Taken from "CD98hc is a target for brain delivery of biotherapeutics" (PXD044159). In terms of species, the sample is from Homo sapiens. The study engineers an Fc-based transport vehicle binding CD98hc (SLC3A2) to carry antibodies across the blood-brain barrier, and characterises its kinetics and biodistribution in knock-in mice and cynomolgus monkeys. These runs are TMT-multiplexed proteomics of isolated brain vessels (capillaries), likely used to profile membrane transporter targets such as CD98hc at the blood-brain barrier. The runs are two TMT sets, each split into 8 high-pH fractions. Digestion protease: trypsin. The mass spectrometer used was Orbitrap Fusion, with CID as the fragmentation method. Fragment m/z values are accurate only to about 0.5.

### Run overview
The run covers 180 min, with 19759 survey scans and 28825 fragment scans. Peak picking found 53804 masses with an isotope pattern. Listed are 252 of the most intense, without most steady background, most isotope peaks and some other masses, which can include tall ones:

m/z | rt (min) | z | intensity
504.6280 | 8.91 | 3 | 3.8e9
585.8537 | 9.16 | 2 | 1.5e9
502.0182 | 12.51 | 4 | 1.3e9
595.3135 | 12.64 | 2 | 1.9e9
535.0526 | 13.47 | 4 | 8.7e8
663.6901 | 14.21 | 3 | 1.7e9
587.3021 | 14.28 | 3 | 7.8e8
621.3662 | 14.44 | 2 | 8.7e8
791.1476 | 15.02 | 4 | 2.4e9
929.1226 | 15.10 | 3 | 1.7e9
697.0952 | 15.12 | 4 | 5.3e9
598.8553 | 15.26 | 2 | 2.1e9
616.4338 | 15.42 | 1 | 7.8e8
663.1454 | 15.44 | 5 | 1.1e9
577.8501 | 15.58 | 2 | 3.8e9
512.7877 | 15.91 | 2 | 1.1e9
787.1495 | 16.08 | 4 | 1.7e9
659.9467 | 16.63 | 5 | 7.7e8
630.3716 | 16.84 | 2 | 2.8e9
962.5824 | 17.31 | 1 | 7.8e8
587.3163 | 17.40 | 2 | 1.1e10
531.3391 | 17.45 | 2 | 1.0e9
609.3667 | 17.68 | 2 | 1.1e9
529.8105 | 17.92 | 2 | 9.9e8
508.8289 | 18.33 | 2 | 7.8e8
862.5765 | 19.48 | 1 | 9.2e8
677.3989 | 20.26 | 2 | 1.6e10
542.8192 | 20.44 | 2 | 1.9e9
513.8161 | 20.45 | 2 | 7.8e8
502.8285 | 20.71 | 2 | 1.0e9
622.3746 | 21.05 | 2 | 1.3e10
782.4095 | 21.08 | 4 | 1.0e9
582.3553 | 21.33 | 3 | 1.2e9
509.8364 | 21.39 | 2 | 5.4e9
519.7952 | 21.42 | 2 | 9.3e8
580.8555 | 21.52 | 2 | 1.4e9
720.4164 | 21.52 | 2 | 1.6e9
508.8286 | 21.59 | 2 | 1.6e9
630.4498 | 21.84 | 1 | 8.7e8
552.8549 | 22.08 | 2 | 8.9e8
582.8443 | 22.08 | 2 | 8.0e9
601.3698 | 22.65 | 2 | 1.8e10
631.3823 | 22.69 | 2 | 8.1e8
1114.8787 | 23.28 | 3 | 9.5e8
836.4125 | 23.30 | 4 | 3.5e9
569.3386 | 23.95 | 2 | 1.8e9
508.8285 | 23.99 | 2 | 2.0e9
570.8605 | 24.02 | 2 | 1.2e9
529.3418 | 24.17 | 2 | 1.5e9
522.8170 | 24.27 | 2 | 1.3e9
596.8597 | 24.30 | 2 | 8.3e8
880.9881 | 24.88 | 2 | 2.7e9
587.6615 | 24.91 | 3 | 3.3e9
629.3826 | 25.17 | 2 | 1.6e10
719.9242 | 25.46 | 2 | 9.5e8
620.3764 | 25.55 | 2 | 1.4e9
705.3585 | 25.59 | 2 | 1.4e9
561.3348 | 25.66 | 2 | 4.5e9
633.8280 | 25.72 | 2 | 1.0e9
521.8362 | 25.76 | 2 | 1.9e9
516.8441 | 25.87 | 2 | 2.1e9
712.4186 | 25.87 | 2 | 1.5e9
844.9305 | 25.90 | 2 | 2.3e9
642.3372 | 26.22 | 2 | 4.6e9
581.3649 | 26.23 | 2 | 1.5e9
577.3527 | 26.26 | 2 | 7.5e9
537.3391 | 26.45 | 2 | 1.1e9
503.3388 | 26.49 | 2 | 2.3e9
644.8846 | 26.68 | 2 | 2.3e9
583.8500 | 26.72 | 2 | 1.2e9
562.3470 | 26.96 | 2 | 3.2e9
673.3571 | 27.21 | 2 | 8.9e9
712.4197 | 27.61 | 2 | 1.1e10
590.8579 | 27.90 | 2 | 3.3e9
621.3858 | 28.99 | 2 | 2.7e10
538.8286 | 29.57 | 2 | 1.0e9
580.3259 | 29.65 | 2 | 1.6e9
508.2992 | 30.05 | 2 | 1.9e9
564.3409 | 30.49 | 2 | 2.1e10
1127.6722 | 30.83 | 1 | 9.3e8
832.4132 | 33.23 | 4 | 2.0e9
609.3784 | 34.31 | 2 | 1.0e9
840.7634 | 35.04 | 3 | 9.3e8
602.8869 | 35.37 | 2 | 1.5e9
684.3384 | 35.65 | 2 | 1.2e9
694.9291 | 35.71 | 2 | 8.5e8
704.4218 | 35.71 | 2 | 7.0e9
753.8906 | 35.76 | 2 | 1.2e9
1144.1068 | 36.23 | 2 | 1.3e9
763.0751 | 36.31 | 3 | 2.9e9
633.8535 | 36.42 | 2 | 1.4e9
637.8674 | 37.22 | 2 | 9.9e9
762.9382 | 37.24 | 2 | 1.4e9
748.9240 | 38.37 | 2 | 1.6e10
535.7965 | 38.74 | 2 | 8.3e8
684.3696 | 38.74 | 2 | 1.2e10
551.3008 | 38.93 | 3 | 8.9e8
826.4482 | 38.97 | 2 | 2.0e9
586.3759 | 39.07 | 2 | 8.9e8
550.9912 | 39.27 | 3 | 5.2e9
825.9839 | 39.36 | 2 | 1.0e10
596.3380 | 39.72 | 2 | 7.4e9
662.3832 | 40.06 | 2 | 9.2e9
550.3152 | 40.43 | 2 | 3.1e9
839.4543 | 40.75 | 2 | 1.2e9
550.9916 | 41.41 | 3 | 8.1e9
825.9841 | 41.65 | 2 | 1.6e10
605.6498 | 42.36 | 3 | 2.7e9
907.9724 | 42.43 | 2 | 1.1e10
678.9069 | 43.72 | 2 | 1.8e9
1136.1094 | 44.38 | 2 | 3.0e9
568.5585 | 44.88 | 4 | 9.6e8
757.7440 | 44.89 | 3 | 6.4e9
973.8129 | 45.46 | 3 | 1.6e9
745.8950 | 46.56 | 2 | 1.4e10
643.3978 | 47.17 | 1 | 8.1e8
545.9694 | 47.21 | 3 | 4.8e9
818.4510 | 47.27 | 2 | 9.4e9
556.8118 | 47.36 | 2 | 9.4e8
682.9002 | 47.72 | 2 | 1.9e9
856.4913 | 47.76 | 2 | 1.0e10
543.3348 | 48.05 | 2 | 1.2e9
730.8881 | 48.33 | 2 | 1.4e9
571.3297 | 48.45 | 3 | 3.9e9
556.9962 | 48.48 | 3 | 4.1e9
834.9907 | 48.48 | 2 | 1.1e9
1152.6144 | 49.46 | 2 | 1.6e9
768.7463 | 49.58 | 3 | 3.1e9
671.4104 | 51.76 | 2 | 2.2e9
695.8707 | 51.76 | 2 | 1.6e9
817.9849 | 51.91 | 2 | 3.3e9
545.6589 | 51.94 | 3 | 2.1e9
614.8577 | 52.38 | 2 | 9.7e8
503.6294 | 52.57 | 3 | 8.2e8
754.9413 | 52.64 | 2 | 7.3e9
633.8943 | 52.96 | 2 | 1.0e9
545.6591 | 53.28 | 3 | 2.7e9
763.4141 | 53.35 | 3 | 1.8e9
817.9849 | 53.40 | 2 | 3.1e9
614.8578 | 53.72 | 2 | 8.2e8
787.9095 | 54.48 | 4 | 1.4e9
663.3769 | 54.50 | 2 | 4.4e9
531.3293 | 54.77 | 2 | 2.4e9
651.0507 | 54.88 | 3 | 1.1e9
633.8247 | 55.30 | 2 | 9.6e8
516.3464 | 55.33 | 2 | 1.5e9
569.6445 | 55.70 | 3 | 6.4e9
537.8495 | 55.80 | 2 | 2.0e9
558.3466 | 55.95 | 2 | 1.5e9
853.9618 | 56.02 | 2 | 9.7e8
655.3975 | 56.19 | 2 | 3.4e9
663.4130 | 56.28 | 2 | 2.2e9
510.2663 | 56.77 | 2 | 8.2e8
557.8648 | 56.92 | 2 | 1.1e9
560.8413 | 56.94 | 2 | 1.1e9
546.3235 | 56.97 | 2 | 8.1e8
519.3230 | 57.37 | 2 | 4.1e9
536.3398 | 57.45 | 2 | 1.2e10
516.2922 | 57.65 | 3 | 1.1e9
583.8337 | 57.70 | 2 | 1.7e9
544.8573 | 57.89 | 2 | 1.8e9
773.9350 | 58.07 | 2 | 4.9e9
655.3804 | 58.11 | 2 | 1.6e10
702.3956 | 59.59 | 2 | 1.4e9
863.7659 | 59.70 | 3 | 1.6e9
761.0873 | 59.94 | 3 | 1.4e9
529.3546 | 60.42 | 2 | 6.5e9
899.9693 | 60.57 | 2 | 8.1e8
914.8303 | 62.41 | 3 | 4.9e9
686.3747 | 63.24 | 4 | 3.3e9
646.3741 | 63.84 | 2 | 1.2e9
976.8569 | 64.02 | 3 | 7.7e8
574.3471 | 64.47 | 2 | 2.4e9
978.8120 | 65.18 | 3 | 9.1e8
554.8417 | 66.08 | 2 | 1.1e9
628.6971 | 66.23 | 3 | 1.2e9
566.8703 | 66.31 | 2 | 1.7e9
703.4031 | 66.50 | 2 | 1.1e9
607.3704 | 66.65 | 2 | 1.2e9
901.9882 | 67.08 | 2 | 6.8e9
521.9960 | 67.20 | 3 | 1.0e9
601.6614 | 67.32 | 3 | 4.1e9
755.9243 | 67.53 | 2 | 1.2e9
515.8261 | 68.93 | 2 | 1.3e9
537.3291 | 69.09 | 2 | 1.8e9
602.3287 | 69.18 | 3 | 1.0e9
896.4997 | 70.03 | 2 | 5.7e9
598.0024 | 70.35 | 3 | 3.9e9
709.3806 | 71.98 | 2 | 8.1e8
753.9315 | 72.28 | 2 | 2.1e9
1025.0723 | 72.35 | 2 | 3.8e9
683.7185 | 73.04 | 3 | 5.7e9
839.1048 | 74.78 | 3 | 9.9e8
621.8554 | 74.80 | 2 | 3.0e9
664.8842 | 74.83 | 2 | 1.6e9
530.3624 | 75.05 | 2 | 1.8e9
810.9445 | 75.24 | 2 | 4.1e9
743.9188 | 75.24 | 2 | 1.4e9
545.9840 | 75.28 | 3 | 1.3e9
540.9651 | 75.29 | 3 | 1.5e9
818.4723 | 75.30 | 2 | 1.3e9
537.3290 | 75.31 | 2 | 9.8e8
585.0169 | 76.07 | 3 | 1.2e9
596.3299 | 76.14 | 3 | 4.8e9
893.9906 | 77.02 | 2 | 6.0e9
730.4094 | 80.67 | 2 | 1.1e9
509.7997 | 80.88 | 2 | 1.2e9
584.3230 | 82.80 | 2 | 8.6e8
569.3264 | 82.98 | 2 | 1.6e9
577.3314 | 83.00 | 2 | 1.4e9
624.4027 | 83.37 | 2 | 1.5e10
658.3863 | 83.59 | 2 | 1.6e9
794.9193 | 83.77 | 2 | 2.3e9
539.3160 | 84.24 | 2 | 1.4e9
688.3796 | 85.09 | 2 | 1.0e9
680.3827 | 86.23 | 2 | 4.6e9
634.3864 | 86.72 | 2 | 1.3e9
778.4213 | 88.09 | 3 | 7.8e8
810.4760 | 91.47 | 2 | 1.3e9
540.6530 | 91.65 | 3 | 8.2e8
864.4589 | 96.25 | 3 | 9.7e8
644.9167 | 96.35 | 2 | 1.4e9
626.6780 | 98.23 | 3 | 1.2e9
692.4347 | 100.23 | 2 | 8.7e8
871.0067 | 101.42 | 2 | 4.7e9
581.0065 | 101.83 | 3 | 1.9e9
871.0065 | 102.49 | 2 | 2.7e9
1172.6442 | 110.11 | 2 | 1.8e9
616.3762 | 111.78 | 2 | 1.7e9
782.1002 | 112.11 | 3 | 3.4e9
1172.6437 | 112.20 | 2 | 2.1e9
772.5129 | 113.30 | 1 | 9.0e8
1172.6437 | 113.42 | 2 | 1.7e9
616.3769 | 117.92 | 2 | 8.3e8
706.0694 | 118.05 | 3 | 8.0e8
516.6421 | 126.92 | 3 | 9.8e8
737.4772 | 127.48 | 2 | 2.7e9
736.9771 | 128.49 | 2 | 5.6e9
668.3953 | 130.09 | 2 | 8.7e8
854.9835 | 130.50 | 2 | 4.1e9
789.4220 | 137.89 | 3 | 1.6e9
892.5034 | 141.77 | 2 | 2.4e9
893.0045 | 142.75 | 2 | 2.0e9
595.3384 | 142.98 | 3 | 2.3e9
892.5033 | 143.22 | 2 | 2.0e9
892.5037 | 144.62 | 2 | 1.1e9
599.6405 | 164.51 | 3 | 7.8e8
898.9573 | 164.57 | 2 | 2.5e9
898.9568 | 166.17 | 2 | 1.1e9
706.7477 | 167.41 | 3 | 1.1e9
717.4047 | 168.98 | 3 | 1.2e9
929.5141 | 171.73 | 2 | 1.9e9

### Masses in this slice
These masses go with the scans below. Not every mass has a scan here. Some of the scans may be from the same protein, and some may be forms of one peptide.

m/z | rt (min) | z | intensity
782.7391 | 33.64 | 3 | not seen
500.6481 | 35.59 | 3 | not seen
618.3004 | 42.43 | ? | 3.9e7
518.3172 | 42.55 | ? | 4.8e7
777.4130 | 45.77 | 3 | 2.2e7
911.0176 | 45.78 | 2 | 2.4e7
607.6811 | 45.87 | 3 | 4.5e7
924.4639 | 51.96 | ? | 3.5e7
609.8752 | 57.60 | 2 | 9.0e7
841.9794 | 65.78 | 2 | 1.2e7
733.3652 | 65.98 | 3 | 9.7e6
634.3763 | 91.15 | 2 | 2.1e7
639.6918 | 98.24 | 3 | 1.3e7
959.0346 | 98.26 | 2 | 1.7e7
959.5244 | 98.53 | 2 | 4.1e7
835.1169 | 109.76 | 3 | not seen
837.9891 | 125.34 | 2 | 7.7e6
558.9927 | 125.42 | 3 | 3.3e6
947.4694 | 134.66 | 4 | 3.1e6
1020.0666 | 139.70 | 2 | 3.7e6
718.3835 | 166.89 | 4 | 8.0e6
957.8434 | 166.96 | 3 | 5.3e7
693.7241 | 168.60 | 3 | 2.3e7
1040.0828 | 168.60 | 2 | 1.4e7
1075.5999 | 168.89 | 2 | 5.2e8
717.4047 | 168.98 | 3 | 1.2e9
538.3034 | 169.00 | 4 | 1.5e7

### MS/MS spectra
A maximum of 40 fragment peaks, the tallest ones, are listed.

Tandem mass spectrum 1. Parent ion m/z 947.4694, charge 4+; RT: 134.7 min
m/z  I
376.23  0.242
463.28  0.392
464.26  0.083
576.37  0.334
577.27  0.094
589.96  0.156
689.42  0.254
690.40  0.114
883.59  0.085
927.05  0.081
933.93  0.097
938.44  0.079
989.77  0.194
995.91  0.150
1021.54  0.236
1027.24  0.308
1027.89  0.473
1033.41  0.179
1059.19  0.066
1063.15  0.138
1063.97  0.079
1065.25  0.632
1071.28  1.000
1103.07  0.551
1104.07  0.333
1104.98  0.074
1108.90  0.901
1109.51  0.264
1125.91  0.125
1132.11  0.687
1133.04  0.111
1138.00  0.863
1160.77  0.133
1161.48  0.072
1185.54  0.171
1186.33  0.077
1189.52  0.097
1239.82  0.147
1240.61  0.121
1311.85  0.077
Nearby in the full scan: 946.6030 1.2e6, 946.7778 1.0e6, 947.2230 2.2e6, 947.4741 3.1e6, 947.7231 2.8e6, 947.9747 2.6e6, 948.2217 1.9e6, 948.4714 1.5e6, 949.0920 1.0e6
Interpretation: [TMT6plex]-EAESC[Carbamidomethyl]DC[Carbamidomethyl]LQGFQLTHSLGGGTGSGM[Oxidation]GTLLISK[TMT6plex] as its M+1 isotope (fair, 75%)
Protein: Tubulin beta-4B chain (TUBB4B, P68371) (or a close relative), if the peptide is right
Annotation: 376.23 (y1), 463.28 (y2), 464.26 (y2 M+1), 576.37 (y3), 577.27 (y3 M+1), 689.42 (y4), 690.40 (y4 M+1), 1132.11 (b18²⁺), 1160.77 (b19²⁺), 1189.52 (b20²⁺), 1239.82 (b21²⁺), 1311.85 (b23²⁺)

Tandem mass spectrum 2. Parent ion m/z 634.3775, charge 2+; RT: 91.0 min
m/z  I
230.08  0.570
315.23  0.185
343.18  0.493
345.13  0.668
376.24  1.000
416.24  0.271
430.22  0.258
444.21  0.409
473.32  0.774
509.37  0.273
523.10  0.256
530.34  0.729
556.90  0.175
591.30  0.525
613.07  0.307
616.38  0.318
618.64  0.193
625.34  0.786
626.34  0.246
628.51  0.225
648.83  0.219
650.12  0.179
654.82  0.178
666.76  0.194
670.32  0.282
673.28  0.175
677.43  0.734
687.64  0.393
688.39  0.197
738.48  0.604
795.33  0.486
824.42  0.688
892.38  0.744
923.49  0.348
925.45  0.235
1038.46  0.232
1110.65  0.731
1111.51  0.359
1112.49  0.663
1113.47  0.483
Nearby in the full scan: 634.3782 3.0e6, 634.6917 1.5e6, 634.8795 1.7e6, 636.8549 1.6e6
Interpretation: [TMT6plex]-DVFFGPK[TMT6plex] (firm, 99%)
Protein: Scrapie-responsive protein 1 (SCRG1, O75711)
Annotation: 345.13 (b1), 376.24 (y1), 416.24 (a2), 444.21 (b2), 473.32 (y2), 530.34 (y3), 591.30 (b3), 625.34 (prec-H2O²⁺), 677.43 (y4), 738.48 (b4), 795.33 (b5), 824.42 (y5), 892.38 (b6), 923.49 (y6)

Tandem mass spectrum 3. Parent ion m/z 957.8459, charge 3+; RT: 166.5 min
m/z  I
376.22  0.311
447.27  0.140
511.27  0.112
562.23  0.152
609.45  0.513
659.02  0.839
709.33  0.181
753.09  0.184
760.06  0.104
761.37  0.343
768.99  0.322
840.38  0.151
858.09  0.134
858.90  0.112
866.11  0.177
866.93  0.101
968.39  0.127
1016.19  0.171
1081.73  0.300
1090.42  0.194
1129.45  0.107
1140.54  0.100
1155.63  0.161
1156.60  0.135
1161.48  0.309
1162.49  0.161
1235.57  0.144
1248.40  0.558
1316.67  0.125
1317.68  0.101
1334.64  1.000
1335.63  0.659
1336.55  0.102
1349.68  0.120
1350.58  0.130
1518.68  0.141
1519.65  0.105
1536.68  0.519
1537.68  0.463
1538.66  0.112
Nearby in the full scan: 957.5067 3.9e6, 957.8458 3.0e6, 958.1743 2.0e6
Interpretation: [TMT6plex]-GSQ[Deamidated]QYRALTVPELTQQMFDAK[TMT6plex] as its M+1 isotope (tentative, 45%) or [TMT6plex]-GSQQ[Deamidated]YRALTVPELTQQMFDAK[TMT6plex] as its M+1 isotope (tentative, 45%)
Protein: Tubulin beta-4B chain (TUBB4B, P68371) (or a close relative)
Annotation, taking the likeliest candidate: 376.22 (y1), 447.27 (y2), 511.27 (b7²⁺), 562.23 (y3), 659.02 (b10-H2O²⁺), 709.33 (y4), 760.06 (y11-H2O²⁺), 768.99 (y11²⁺), 840.38 (y5), 968.39 (y6), 1016.19 (b16²⁺), 1081.73 (b17²⁺), 1235.57 (b9), 1248.40 (b20²⁺), 1316.67 (b10-H2O), 1317.68 (b10-H2O M+1), 1334.64 (b10), 1335.63 (b10 M+1), 1518.68 (y11-H2O), 1519.65 (y11-H2O M+1), 1536.68 (y11), 1537.68 (y11 M+1)

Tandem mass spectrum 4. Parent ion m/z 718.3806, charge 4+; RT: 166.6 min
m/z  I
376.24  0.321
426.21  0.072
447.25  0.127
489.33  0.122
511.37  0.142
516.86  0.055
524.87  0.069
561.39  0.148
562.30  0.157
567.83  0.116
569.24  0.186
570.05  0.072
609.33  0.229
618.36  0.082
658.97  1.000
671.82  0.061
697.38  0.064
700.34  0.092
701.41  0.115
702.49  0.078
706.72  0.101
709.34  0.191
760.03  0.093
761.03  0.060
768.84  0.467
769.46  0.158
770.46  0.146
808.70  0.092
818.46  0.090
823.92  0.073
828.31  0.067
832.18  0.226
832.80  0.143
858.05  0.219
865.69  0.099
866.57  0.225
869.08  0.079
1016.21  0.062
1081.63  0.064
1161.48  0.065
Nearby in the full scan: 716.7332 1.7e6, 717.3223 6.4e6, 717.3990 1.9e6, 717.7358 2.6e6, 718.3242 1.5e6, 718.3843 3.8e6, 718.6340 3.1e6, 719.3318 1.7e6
Interpretation: [TMT6plex]-GSQ[Deamidated]QYRALTVPELTQQMFDAK[TMT6plex] (tentative, 40%) or [TMT6plex]-GSQQ[Deamidated]YRALTVPELTQQMFDAK[TMT6plex] (tentative, 40%) or [TMT6plex]-GSQQYR[Deamidated]ALTVPELTQQMFDAK[TMT6plex] (speculative, 15%)
Protein: Tubulin beta-4B chain (TUBB4B, P68371) (or a close relative)
Annotation, taking the likeliest candidate: 376.24 (y1), 447.25 (y2), 511.37 (b7²⁺), 562.30 (y3), 567.83 (b8²⁺), 618.36 (b9²⁺), 658.97 (b10-H2O²⁺), 709.34 (y4), 760.03 (y11-H2O²⁺), 768.84 (y11²⁺), 818.46 (y12²⁺), 869.08 (y13²⁺), 1016.21 (b16²⁺), 1081.63 (b17²⁺)

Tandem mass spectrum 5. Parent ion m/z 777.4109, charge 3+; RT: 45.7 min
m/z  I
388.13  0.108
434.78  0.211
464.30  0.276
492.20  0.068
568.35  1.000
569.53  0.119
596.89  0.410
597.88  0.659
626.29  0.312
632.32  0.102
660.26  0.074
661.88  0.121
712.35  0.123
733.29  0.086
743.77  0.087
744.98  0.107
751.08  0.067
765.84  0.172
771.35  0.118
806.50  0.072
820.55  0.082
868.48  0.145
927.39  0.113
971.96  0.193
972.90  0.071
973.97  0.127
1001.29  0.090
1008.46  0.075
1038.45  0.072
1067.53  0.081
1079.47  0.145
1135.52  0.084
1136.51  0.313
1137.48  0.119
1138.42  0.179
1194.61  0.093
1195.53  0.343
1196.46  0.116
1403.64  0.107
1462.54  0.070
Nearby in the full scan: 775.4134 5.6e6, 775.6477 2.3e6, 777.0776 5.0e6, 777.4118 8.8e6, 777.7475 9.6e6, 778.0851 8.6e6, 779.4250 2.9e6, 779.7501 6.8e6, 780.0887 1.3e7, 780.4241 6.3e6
Interpretation: [TMT6plex]-VGPP[Oxidation]GSNGNP[Oxidation]GPP[Oxidation]GPPGPSGK[TMT6plex] (speculative, 25%) or [TMT6plex]-VGP[Oxidation]P[Oxidation]GSNGNPGPP[Oxidation]GPPGPSGK[TMT6plex] (speculative, 10%)
Protein: Collagen alpha-1(II) chain (COL2A1, P02458), if the peptide is right
Annotation, taking the likeliest candidate: 434.78 (y7²⁺), 568.35 (y10²⁺), 596.89 (y11²⁺), 597.88 (b11²⁺), 712.35 (a6), 771.35 (y6), 868.48 (y7), 1001.29 (y20²⁺), 1008.46 (b9-NH3), 1038.45 (y9), 1135.52 (y10), 1138.42 (b10), 1195.53 (b11), 1196.46 (b11 M+1), 1462.54 (b14)

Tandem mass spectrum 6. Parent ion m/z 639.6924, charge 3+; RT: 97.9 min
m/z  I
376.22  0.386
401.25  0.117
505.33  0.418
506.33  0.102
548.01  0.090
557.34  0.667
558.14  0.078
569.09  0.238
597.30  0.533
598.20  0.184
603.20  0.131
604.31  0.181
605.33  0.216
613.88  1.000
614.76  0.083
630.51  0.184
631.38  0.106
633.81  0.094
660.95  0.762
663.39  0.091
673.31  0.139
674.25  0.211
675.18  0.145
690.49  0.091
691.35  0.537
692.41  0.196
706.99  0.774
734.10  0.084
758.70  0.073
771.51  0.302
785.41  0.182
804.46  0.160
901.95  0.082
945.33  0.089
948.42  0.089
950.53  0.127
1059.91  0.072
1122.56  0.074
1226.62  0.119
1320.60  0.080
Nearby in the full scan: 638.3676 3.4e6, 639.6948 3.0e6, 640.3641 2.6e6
Interpretation: [TMT6plex]-GNPVPQQYLWEK[TMT6plex] (firm, 99%)
Protein: Cell adhesion molecule 3 (CADM3, Q8N126)
Annotation: 376.22 (y1), 401.25 (b2), 505.33 (y2), 506.33 (y2 M+1), 557.34 (b8²⁺), 597.30 (b4), 598.20 (b4 M+1), 605.33 (b9-H2O²⁺ or b9-NH3²⁺), 613.88 (b9²⁺), 633.81 (prec-H2O³⁺), 660.95 (y8²⁺), 673.31 (y3-H2O), 674.25 (y3-NH3), 691.35 (y3), 692.41 (y3 M+1), 706.99 (b10²⁺), 758.70 (y10²⁺), 771.51 (b11²⁺), 804.46 (y4), 950.53 (b7), 1226.62 (b9), 1320.60 (y8)

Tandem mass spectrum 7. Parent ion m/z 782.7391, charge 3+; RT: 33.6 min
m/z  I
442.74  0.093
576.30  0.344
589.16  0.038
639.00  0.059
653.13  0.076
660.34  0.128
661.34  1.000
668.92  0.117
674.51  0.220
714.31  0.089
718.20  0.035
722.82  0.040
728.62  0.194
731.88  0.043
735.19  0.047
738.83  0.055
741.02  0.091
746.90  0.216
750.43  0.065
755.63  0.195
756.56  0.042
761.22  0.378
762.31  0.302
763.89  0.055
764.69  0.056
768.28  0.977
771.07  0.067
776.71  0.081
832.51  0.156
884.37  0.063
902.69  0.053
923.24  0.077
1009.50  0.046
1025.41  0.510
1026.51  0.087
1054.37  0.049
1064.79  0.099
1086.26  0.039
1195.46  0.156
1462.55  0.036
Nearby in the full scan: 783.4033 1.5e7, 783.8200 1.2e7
Interpretation: [TMT6plex]-VGPP[Oxidation]GSNGNP[Oxidation]GPP[Oxidation]GPP[Oxidation]GPSGK[TMT6plex] (tentative, 55%) or [TMT6plex]-VGPP[Oxidation]GSNGNP[Oxidation]GPP[Oxidation]GP[Oxidation]PGPSGK[TMT6plex] (speculative, 10%)
Protein: Collagen alpha-1(II) chain (COL2A1, P02458), if the peptide is right
Annotation, taking the likeliest candidate: 442.74 (y7²⁺), 576.30 (y10²⁺), 589.16 (b11-H2O²⁺), 653.13 (b5), 661.34 (y12²⁺), 718.20 (y13²⁺), 722.82 (b14-H2O²⁺), 731.88 (b14²⁺), 746.90 (y14²⁺), 776.71 (prec-H2O³⁺), 884.37 (y7), 1009.50 (y20²⁺), 1025.41 (b9), 1026.51 (b9 M+1), 1054.37 (y9), 1195.46 (b11), 1462.55 (b14)

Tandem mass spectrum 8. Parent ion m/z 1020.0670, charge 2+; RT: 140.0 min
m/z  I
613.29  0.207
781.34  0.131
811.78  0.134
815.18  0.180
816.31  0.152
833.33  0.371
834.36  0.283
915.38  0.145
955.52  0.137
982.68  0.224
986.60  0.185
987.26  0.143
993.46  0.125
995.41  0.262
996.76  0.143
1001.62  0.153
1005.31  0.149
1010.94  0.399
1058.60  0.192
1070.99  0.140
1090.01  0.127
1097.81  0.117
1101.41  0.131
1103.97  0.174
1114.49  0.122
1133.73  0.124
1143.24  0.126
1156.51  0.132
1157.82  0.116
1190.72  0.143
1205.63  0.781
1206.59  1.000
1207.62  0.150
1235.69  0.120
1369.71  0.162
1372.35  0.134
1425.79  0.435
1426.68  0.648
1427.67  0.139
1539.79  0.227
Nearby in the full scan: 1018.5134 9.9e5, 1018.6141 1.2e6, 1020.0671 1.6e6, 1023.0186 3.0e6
Interpretation: [TMT6plex]-LQFPQSQAEYIEK[TMT6plex] (tentative, 40%) or [TMT6plex]-HRSVFHIEWSSIRR (speculative, 20%)
Protein: Box C/D snoRNA protein 1 (ZNHIT6, Q9NWK9), if the peptide is right
Annotation, taking the likeliest candidate: 781.34 (y4), 1010.94 (prec-H2O²⁺), 1058.60 (b7)

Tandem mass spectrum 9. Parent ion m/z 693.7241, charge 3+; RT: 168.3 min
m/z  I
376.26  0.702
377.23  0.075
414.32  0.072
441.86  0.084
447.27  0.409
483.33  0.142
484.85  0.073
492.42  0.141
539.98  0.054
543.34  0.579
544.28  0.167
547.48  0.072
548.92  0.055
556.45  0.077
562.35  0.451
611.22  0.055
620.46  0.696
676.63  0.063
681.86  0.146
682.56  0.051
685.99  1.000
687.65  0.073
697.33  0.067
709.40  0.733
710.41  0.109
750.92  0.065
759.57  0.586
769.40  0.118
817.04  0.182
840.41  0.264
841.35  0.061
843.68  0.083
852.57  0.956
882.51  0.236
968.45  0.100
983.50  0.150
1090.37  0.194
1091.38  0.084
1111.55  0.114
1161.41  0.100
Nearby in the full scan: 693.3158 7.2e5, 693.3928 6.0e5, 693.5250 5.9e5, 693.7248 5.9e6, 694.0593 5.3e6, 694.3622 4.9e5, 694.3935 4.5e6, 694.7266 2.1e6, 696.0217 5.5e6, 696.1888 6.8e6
Interpretation: [TMT6plex]-LTVPELTQQMFDAK[TMT6plex] (firm, 99%)
Protein: Tubulin beta-4B chain (TUBB4B, P68371) (or a close relative)
Annotation: 376.26 (y1), 377.23 (y1 M+1), 441.86 (b6²⁺), 447.27 (y2), 483.33 (b7-H2O²⁺), 484.85 (y6²⁺), 492.42 (b7²⁺), 539.98 (y7-H2O²⁺), 543.34 (b3), 547.48 (b8-H2O²⁺), 548.92 (y7²⁺), 556.45 (b8²⁺), 562.35 (y3), 611.22 (b9-H2O²⁺), 620.46 (b9²⁺), 685.99 (b10²⁺), 687.65 (prec-H2O³⁺), 709.40 (y4), 710.41 (y4 M+1), 759.57 (b11²⁺), 769.40 (b5), 817.04 (b12²⁺), 840.41 (y5), 841.35 (y5 M+1), 843.68 (b13-H2O²⁺), 852.57 (b13²⁺), 882.51 (b6), 968.45 (y6), 983.50 (b7), 1111.55 (b8)

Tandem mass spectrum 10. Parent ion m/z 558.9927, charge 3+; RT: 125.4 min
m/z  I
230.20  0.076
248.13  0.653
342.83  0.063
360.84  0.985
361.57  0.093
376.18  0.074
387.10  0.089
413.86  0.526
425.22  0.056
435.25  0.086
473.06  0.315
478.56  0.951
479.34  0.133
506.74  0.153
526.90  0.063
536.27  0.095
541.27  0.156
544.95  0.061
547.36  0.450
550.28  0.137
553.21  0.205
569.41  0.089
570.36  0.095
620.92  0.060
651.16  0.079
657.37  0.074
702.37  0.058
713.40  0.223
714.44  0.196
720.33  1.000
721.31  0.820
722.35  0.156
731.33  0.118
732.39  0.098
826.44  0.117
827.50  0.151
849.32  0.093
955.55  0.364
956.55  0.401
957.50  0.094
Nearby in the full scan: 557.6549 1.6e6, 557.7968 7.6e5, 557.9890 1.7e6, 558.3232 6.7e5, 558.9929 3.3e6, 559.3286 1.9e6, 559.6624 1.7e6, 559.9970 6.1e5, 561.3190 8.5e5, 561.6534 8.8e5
Interpretation: [TMT6plex]-ILISGLEPSTPYR (firm, 99%)
Protein: Tenascin-X (TNXB, P22105) (or a close relative)
Annotation: 360.84 (y6²⁺), 413.86 (b6²⁺), 425.22 (y7²⁺), 435.25 (y3), 478.56 (b7²⁺), 526.90 (b8²⁺), 536.27 (y4), 544.95 (y10-H2O²⁺), 553.21 (prec-H2O³⁺), 569.41 (b3), 570.36 (b9²⁺), 620.92 (b10²⁺), 702.37 (y6-H2O), 713.40 (b5), 720.33 (y6), 826.44 (b6), 849.32 (y7), 955.55 (b7)

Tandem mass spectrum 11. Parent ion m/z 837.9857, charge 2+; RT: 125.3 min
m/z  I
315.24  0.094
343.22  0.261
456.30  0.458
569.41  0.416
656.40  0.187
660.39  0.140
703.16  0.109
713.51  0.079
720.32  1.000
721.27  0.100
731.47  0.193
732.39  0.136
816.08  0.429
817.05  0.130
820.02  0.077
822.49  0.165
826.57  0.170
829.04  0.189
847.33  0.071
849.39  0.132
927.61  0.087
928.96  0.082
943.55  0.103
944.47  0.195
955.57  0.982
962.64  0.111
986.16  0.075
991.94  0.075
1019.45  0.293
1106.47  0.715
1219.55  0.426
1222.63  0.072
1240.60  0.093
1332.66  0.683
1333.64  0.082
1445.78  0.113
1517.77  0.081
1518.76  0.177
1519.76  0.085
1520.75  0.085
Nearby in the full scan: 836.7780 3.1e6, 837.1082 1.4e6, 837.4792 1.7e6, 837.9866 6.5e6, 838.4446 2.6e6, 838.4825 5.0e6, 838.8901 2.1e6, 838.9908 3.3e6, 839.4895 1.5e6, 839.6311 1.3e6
Same neutral mass as scan 10, at another charge and at about the same time. Recurring here: that scan's b3, b5, b6, b7, y6 and y7.
Interpretation: [TMT6plex]-ILISGLEPSTPYR (firm, 99%)
Protein: Tenascin-X (TNXB, P22105) (or a close relative)
Annotation: 315.24 (a1), 343.22 (b1), 456.30 (b2), 569.41 (b3), 656.40 (b4), 713.51 (b5), 720.32 (y6), 721.27 (y6 M+1), 826.57 (b6), 829.04 (prec-H2O²⁺), 849.39 (y7), 927.61 (a7), 944.47 (y8-H2O), 955.57 (b7), 962.64 (y8), 1019.45 (y9), 1106.47 (y10), 1219.55 (y11), 1222.63 (b10-H2O), 1240.60 (b10), 1332.66 (y12), 1333.64 (y12 M+1)

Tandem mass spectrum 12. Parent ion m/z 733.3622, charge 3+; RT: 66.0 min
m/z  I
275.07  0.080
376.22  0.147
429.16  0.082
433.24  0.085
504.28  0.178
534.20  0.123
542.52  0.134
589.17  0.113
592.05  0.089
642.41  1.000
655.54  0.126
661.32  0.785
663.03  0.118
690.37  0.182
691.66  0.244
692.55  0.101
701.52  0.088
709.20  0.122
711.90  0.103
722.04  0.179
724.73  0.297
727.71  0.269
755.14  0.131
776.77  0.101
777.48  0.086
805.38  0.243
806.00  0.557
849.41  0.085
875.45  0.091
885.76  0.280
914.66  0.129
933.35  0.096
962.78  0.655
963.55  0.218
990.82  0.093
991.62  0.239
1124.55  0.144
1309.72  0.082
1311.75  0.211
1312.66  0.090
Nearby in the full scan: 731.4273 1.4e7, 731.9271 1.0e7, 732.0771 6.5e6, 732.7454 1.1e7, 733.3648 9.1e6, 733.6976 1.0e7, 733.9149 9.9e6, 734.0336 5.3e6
Interpretation: C[Carbamidomethyl]GGPGC[Carbamidomethyl]GGLVTVAHNAWQK[TMT6plex] (firm, 99%)
Protein: Laminin subunit beta-1 (LAMB1, P07942)
Annotation: 275.07 (b3), 376.22 (y1), 429.16 (b5), 504.28 (y2), 542.52 (y7²⁺), 589.17 (b6), 592.05 (y8²⁺), 642.41 (y9²⁺), 661.32 (y17³⁺), 690.37 (y3), 691.66 (y10²⁺), 727.71 (prec-H2O³⁺), 755.14 (b16²⁺), 776.77 (y12²⁺), 805.38 (y13²⁺), 875.45 (y5), 885.76 (y14²⁺), 962.78 (y16²⁺), 990.82 (y17²⁺)

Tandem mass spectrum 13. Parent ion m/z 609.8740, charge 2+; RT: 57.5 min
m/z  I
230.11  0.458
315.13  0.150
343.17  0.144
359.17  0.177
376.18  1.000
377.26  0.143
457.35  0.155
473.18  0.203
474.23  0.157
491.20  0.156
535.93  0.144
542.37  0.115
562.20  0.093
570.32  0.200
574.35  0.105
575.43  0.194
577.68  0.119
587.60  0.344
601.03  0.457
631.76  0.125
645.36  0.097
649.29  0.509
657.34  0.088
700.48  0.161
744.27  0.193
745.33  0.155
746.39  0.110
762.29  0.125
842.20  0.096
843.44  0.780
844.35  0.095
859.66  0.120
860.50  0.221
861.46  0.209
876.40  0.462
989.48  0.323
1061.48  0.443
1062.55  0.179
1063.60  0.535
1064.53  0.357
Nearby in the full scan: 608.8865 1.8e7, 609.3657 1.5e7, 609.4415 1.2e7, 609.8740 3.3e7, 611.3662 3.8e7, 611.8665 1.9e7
Interpretation: [TMT6plex]-LNISADK[TMT6plex] (firm, 99%)
Protein: Sphingosine 1-phosphate receptor 1 (S1PR1, P21453)
Annotation: 315.13 (a1), 343.17 (b1), 359.17 (y1-NH3), 376.18 (y1), 377.26 (y1 M+1), 457.35 (b2), 473.18 (y2-H2O), 491.20 (y2), 542.37 (a3), 562.20 (y3), 570.32 (b3), 601.03 (prec-H2O²⁺), 649.29 (y4), 657.34 (b4), 762.29 (y5), 843.44 (b6), 844.35 (b6 M+1), 876.40 (y6)

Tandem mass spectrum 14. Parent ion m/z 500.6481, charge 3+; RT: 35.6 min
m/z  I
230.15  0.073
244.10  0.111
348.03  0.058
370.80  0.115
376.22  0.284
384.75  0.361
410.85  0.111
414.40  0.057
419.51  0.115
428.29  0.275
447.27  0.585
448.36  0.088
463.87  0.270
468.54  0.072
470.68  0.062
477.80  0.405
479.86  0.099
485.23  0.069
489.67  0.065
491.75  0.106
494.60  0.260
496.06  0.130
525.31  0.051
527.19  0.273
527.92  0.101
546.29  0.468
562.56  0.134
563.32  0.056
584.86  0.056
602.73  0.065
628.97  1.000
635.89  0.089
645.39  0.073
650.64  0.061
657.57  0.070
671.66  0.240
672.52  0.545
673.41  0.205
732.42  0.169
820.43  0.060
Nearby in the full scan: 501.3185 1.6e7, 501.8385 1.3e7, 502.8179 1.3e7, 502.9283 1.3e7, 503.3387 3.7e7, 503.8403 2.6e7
Interpretation: [TMT6plex]-RVGPESVVAK[TMT6plex] (firm, 99%)
Protein: Tenascin-X (TNXB, P22105)
Annotation: 376.22 (y1), 384.75 (b5²⁺), 428.29 (b6²⁺), 447.27 (y2), 448.36 (y2 M+1), 477.80 (b7²⁺), 479.86 (y7²⁺), 485.23 (b2), 494.60 (prec-H2O³⁺), 525.31 (b3-NH3), 527.19 (b8²⁺), 546.29 (y3), 645.39 (y4), 732.42 (y5)

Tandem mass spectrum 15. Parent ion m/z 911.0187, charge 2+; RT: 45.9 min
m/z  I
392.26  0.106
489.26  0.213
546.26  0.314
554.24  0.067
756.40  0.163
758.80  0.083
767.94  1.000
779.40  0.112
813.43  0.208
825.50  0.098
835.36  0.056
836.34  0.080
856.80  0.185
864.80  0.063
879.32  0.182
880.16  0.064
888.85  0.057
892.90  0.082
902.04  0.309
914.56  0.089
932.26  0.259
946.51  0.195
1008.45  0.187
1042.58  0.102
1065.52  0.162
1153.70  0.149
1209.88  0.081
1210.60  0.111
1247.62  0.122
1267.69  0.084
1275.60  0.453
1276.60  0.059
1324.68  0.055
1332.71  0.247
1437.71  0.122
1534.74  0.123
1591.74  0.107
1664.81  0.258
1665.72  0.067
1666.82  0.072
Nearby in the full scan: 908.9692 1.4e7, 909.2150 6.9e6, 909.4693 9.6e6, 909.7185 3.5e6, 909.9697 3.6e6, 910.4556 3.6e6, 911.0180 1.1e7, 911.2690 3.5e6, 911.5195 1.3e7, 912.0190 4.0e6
Interpretation: [TMT6plex]-GPP[Oxidation]GPQGATGPLGP[Oxidation]K[TMT6plex] (good, 85%)
Protein: Collagen alpha-1(II) chain (COL2A1, P02458)
Annotation: 489.26 (y2), 546.26 (y3), 554.24 (b4), 756.40 (y5), 758.80 (y14-H2O²⁺), 767.94 (y14²⁺), 779.40 (b6), 813.43 (y6), 836.34 (b7), 902.04 (prec-H2O²⁺), 914.56 (y7), 1008.45 (b9), 1042.58 (y9), 1065.52 (b10), 1247.62 (a12), 1267.69 (y11), 1275.60 (b12), 1276.60 (b12 M+1), 1324.68 (y12), 1332.71 (b13), 1437.71 (y13), 1534.74 (y14)

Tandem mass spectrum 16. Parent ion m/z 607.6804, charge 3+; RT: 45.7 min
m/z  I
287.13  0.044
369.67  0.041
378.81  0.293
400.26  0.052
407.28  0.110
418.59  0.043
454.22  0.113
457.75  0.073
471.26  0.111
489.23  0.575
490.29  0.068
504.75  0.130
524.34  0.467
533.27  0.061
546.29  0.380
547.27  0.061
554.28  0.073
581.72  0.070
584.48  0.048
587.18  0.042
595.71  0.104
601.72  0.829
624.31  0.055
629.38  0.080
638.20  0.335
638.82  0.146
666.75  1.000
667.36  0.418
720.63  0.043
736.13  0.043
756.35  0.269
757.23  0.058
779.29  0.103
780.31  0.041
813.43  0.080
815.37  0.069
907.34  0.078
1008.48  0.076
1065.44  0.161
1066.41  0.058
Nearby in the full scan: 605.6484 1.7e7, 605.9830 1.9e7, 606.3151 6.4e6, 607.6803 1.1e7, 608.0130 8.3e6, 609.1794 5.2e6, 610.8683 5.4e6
The same neutral mass as scan 15, at another charge and at about the same time. The peaks in common include that scan's b4, b6, b9, b10, y2, y3, y5 and y6.
Interpretation: [TMT6plex]-GPP[Oxidation]GPQGATGPLGP[Oxidation]K[TMT6plex] (fair, 75%) or [TMT6plex]-GP[Oxidation]PGPQGATGPLGP[Oxidation]K[TMT6plex] (speculative, 10%)
Protein: Collagen alpha-1(II) chain (COL2A1, P02458)
Annotation, taking the likeliest candidate: 287.13 (b1), 378.81 (y5²⁺), 407.28 (y6²⁺), 418.59 (b7²⁺), 454.22 (b8²⁺), 457.75 (y7²⁺), 471.26 (y2-H2O), 489.23 (y2), 490.29 (y2 M+1), 504.75 (b9²⁺), 524.34 (b10-H2O²⁺), 533.27 (b10²⁺), 546.29 (y3), 547.27 (y3 M+1), 554.28 (b4), 581.72 (b11²⁺), 601.72 (prec-H2O³⁺), 629.38 (b12-H2O²⁺), 638.20 (b12²⁺), 666.75 (b13²⁺), 756.35 (y5), 757.23 (y5 M+1), 779.29 (b6), 780.31 (b6 M+1), 813.43 (y6), 907.34 (b8), 1008.48 (b9), 1065.44 (b10), 1066.41 (b10 M+1)

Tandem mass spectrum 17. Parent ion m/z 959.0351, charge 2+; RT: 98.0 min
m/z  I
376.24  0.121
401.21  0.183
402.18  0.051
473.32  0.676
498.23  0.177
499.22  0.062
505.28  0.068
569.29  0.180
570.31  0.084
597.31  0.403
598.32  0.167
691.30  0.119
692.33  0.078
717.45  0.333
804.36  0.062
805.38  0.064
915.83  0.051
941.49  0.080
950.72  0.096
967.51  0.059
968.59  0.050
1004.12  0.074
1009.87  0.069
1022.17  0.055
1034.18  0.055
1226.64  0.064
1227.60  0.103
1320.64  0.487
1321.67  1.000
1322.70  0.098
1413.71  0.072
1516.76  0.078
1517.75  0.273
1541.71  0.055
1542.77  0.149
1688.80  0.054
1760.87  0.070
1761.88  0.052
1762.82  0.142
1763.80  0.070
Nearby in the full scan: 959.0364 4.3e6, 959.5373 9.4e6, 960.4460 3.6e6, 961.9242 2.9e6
The same neutral mass as scan 6, in a different charge state and at about the same time. Shared peaks include that scan's b2, b4, b9, y1, y2, y3 and y8.
Interpretation: [TMT6plex]-GNPVPQQYLWEK[TMT6plex] (firm, 99%)
Protein: Cell adhesion molecule 3 (CADM3, Q8N126)
Annotation: 376.24 (y1), 401.21 (b2), 402.18 (b2 M+1), 498.23 (b3), 499.22 (b3 M+1), 505.28 (y2), 569.29 (a4), 597.31 (b4), 598.32 (b4 M+1), 691.30 (y3), 805.38 (b6-NH3), 967.51 (y5), 1226.64 (b9), 1320.64 (y8), 1516.76 (y10), 1541.71 (b11)

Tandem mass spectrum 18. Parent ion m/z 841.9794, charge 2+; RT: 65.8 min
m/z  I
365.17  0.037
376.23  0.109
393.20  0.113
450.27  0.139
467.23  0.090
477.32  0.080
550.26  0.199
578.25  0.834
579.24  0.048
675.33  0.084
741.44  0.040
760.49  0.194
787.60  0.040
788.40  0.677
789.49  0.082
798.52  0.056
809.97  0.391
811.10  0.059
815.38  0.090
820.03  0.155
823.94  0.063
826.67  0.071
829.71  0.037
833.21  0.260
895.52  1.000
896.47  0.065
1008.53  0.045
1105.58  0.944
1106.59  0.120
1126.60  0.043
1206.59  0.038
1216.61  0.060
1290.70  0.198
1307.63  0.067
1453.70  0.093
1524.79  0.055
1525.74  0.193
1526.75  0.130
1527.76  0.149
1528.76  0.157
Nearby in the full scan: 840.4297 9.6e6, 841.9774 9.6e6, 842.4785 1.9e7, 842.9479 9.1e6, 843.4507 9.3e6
Interpretation: [TMT6plex]-YGQPLPGYTTK[TMT6plex] (firm, 99%)
Protein: Insulin-like growth factor-binding protein 3 (IGFBP3, P17936)
Annotation: 365.17 (a1), 376.23 (y1), 393.20 (b1), 450.27 (b2), 477.32 (y2), 550.26 (a3), 578.25 (b3 or y3), 675.33 (b4), 741.44 (y4), 760.49 (a5), 788.40 (b5), 789.49 (b5 M+1), 798.52 (y5), 833.21 (prec-H2O²⁺), 895.52 (y6), 896.47 (y6 M+1), 1008.53 (y7), 1105.58 (y8), 1106.59 (y8 M+1), 1206.59 (b9), 1216.61 (y9-NH3), 1290.70 (y10), 1307.63 (b10)

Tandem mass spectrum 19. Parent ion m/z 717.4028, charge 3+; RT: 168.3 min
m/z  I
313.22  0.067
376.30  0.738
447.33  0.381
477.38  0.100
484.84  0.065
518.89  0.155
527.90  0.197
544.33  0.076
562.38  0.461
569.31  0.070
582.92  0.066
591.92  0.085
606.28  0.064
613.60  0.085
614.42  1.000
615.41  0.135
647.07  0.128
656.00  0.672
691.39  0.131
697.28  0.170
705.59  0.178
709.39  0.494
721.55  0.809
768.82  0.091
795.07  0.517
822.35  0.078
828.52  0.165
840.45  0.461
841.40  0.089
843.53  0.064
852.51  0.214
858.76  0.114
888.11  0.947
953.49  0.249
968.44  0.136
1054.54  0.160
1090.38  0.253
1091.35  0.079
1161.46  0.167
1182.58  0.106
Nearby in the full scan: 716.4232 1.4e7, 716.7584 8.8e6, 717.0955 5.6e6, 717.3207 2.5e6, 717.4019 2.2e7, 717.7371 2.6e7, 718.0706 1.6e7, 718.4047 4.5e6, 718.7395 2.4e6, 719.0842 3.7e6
Compared with scan 9, the neutral mass is about 71.04 Da heavier. The peaks in common include that scan's y1, y2, y3, y4, y6 and y6²⁺. Moved by the same mass, divided by the ion's charge: that scan's b3 to 614.42 (b4 here), b6 to 953.49 (b7 here), b6²⁺ to 477.38 (b7²⁺ here), b7 to 1054.54 (b8 here), b7²⁺ to 527.90 (b8²⁺ here).
Interpretation: [TMT6plex]-ALTVPELTQQMFDAK[TMT6plex] (firm, 99%)
Protein: Tubulin beta-4B chain (TUBB4B, P68371) (or a close relative)
Annotation: 376.30 (y1), 447.33 (y2), 477.38 (b7²⁺), 484.84 (y6²⁺), 518.89 (b8-H2O²⁺), 527.90 (b8²⁺), 544.33 (y3-H2O), 562.38 (y3), 582.92 (b9-H2O²⁺), 591.92 (b9²⁺), 614.42 (b4), 615.41 (b4 M+1), 647.07 (b10-H2O²⁺ or y9-H2O²⁺), 656.00 (y9²⁺ or b10²⁺), 691.39 (y4-H2O), 709.39 (y4), 721.55 (b11²⁺), 768.82 (y11²⁺), 795.07 (b12²⁺), 840.45 (y5 or b6), 843.53 (b13-H2O²⁺), 852.51 (b13²⁺), 888.11 (b14²⁺), 953.49 (b7), 968.44 (y6), 1054.54 (b8), 1182.58 (b9)

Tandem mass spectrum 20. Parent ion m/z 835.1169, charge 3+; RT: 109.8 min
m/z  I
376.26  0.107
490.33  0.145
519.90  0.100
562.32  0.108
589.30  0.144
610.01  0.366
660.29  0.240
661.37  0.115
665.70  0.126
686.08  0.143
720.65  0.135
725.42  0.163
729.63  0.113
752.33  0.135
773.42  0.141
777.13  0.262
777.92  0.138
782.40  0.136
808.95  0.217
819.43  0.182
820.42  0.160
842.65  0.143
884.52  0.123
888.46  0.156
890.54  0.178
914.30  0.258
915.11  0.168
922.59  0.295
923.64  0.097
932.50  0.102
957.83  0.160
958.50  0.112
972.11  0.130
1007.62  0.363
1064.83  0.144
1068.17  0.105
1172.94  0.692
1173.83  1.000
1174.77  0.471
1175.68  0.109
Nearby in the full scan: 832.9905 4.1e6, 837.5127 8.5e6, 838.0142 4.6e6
Interpretation: [TMT6plex]-SGGGGDIHQGFQSLLTEVNK[TMT6plex] as its M+1 isotope (tentative, 55%) or [TMT6plex]-SGGGGDIHQGFQ[Deamidated]SLLTEVNK[TMT6plex] (speculative, 20%) or [TMT6plex]-SGGGGDIHQ[Deamidated]GFQSLLTEVNK[TMT6plex] (speculative, 10%)
Protein: Serpin B6 (SERPINB6, P35237)
Annotation, taking the likeliest candidate: 376.26 (y1), 490.33 (y2), 519.90 (b9²⁺), 589.30 (y3), 660.29 (b6), 661.37 (b6 M+1), 686.08 (b12²⁺), 729.63 (b13²⁺ or y19³⁺), 773.42 (b7), 819.43 (y5), 842.65 (b15²⁺), 932.50 (y6)

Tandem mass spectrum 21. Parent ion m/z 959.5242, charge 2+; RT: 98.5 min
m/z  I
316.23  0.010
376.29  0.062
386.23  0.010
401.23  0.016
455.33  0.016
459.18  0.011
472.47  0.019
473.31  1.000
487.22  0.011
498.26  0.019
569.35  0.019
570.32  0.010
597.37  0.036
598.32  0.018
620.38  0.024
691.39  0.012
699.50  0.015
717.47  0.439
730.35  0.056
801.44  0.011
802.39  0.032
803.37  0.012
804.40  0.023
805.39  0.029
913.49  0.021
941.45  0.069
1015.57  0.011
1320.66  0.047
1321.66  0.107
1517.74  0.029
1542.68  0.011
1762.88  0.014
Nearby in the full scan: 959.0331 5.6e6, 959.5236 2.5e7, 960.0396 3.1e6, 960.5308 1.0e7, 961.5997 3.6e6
Interpretation: [TMT6plex]-GNPVPQ[Deamidated]QYLWEK[TMT6plex] (tentative, 45%) or [TMT6plex]-GNPVPQQ[Deamidated]YLWEK[TMT6plex] (speculative, 30%)
Protein: Cell adhesion molecule 3 (CADM3, Q8N126), if the peptide is right
Annotation, taking the likeliest candidate: 376.29 (y1), 401.23 (b2), 498.26 (b3), 597.37 (b4), 598.32 (b4 M+1), 691.39 (y3), 804.40 (y4), 805.39 (b6-H2O), 1321.66 (y8), 1517.74 (y10), 1542.68 (b11)

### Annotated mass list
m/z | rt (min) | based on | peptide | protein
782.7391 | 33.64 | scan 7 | [TMT6plex]-VGPP[Oxidation]GSNGNP[Oxidation]GPP[Oxidation]GPP[Oxidation]GPSGK[TMT6plex] (uncertain) | COL2A1, if the peptide is right
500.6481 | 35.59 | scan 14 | [TMT6plex]-RVGPESVVAK[TMT6plex] | TNXB
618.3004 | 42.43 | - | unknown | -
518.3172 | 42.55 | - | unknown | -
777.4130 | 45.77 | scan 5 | [TMT6plex]-VGPP[Oxidation]GSNGNP[Oxidation]GPP[Oxidation]GPPGPSGK[TMT6plex] (only a guess) | COL2A1, if the peptide is right
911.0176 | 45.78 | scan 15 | [TMT6plex]-GPP[Oxidation]GPQGATGPLGP[Oxidation]K[TMT6plex] | COL2A1
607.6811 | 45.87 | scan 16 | [TMT6plex]-GPP[Oxidation]GPQGATGPLGP[Oxidation]K[TMT6plex] (site uncertain) | COL2A1
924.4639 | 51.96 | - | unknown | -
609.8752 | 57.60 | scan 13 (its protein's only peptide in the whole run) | [TMT6plex]-LNISADK[TMT6plex] | S1PR1 (rests on one peptide)
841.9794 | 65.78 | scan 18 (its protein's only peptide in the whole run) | [TMT6plex]-YGQPLPGYTTK[TMT6plex] | IGFBP3 (rests on one peptide)
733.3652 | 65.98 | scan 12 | C[Carbamidomethyl]GGPGC[Carbamidomethyl]GGLVTVAHNAWQK[TMT6plex] | LAMB1
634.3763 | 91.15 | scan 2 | [TMT6plex]-DVFFGPK[TMT6plex] | SCRG1
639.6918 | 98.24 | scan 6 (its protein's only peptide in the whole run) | [TMT6plex]-GNPVPQQYLWEK[TMT6plex] | CADM3 (rests on one peptide)
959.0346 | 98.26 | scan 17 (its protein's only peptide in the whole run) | [TMT6plex]-GNPVPQQYLWEK[TMT6plex] | CADM3 (rests on one peptide)
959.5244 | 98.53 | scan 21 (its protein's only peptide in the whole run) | [TMT6plex]-GNPVPQ[Deamidated]QYLWEK[TMT6plex] (only a guess) | CADM3, if the peptide is right (rests on one peptide)
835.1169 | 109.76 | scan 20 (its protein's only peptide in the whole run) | [TMT6plex]-SGGGGDIHQGFQSLLTEVNK[TMT6plex] as its M+1 isotope (modification uncertain) | SERPINB6 (rests on one peptide)
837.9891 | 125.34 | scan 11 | [TMT6plex]-ILISGLEPSTPYR | TNXB (or a close relative)
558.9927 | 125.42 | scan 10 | [TMT6plex]-ILISGLEPSTPYR | TNXB (or a close relative)
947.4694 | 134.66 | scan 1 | [TMT6plex]-EAESC[Carbamidomethyl]DC[Carbamidomethyl]LQGFQLTHSLGGGTGSGM[Oxidation]GTLLISK[TMT6plex] as its M+1 isotope (uncertain) | TUBB4B (or a close relative), if the peptide is right
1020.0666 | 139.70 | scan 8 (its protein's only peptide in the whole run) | [TMT6plex]-LQFPQSQAEYIEK[TMT6plex] (only a guess) | ZNHIT6, if the peptide is right (rests on one peptide)
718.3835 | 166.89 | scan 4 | [TMT6plex]-GSQ[Deamidated]QYRALTVPELTQQMFDAK[TMT6plex] (site uncertain) | TUBB4B (or a close relative)
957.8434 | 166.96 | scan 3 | [TMT6plex]-GSQ[Deamidated]QYRALTVPELTQQMFDAK[TMT6plex] as its M+1 isotope (uncertain) | TUBB4B (or a close relative)
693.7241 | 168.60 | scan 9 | [TMT6plex]-LTVPELTQQMFDAK[TMT6plex] | TUBB4B (or a close relative)
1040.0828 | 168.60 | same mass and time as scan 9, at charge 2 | [TMT6plex]-LTVPELTQQMFDAK[TMT6plex] | TUBB4B (or a close relative)
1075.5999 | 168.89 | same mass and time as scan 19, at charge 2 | [TMT6plex]-ALTVPELTQQMFDAK[TMT6plex] | TUBB4B (or a close relative)
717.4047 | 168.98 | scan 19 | [TMT6plex]-ALTVPELTQQMFDAK[TMT6plex] | TUBB4B (or a close relative)
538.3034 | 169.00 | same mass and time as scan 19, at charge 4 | [TMT6plex]-ALTVPELTQQMFDAK[TMT6plex] | TUBB4B (or a close relative)

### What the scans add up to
- Scans 3, 4, 9 and 19: 3 peptides of Tubulin beta-4B chain (TUBB4B, P68371). These scans cover residues 277-297 of its 445 residues. Each could also come from a close relative. Scan 1 may belong here too.
- Scans 10, 11 and 14: 2 peptides of Tenascin-X (TNXB, P22105). These scans cover residues 1337-1346 and 3609-3621 of its 4244 residues. 1 of the peptides could also come from a close relative.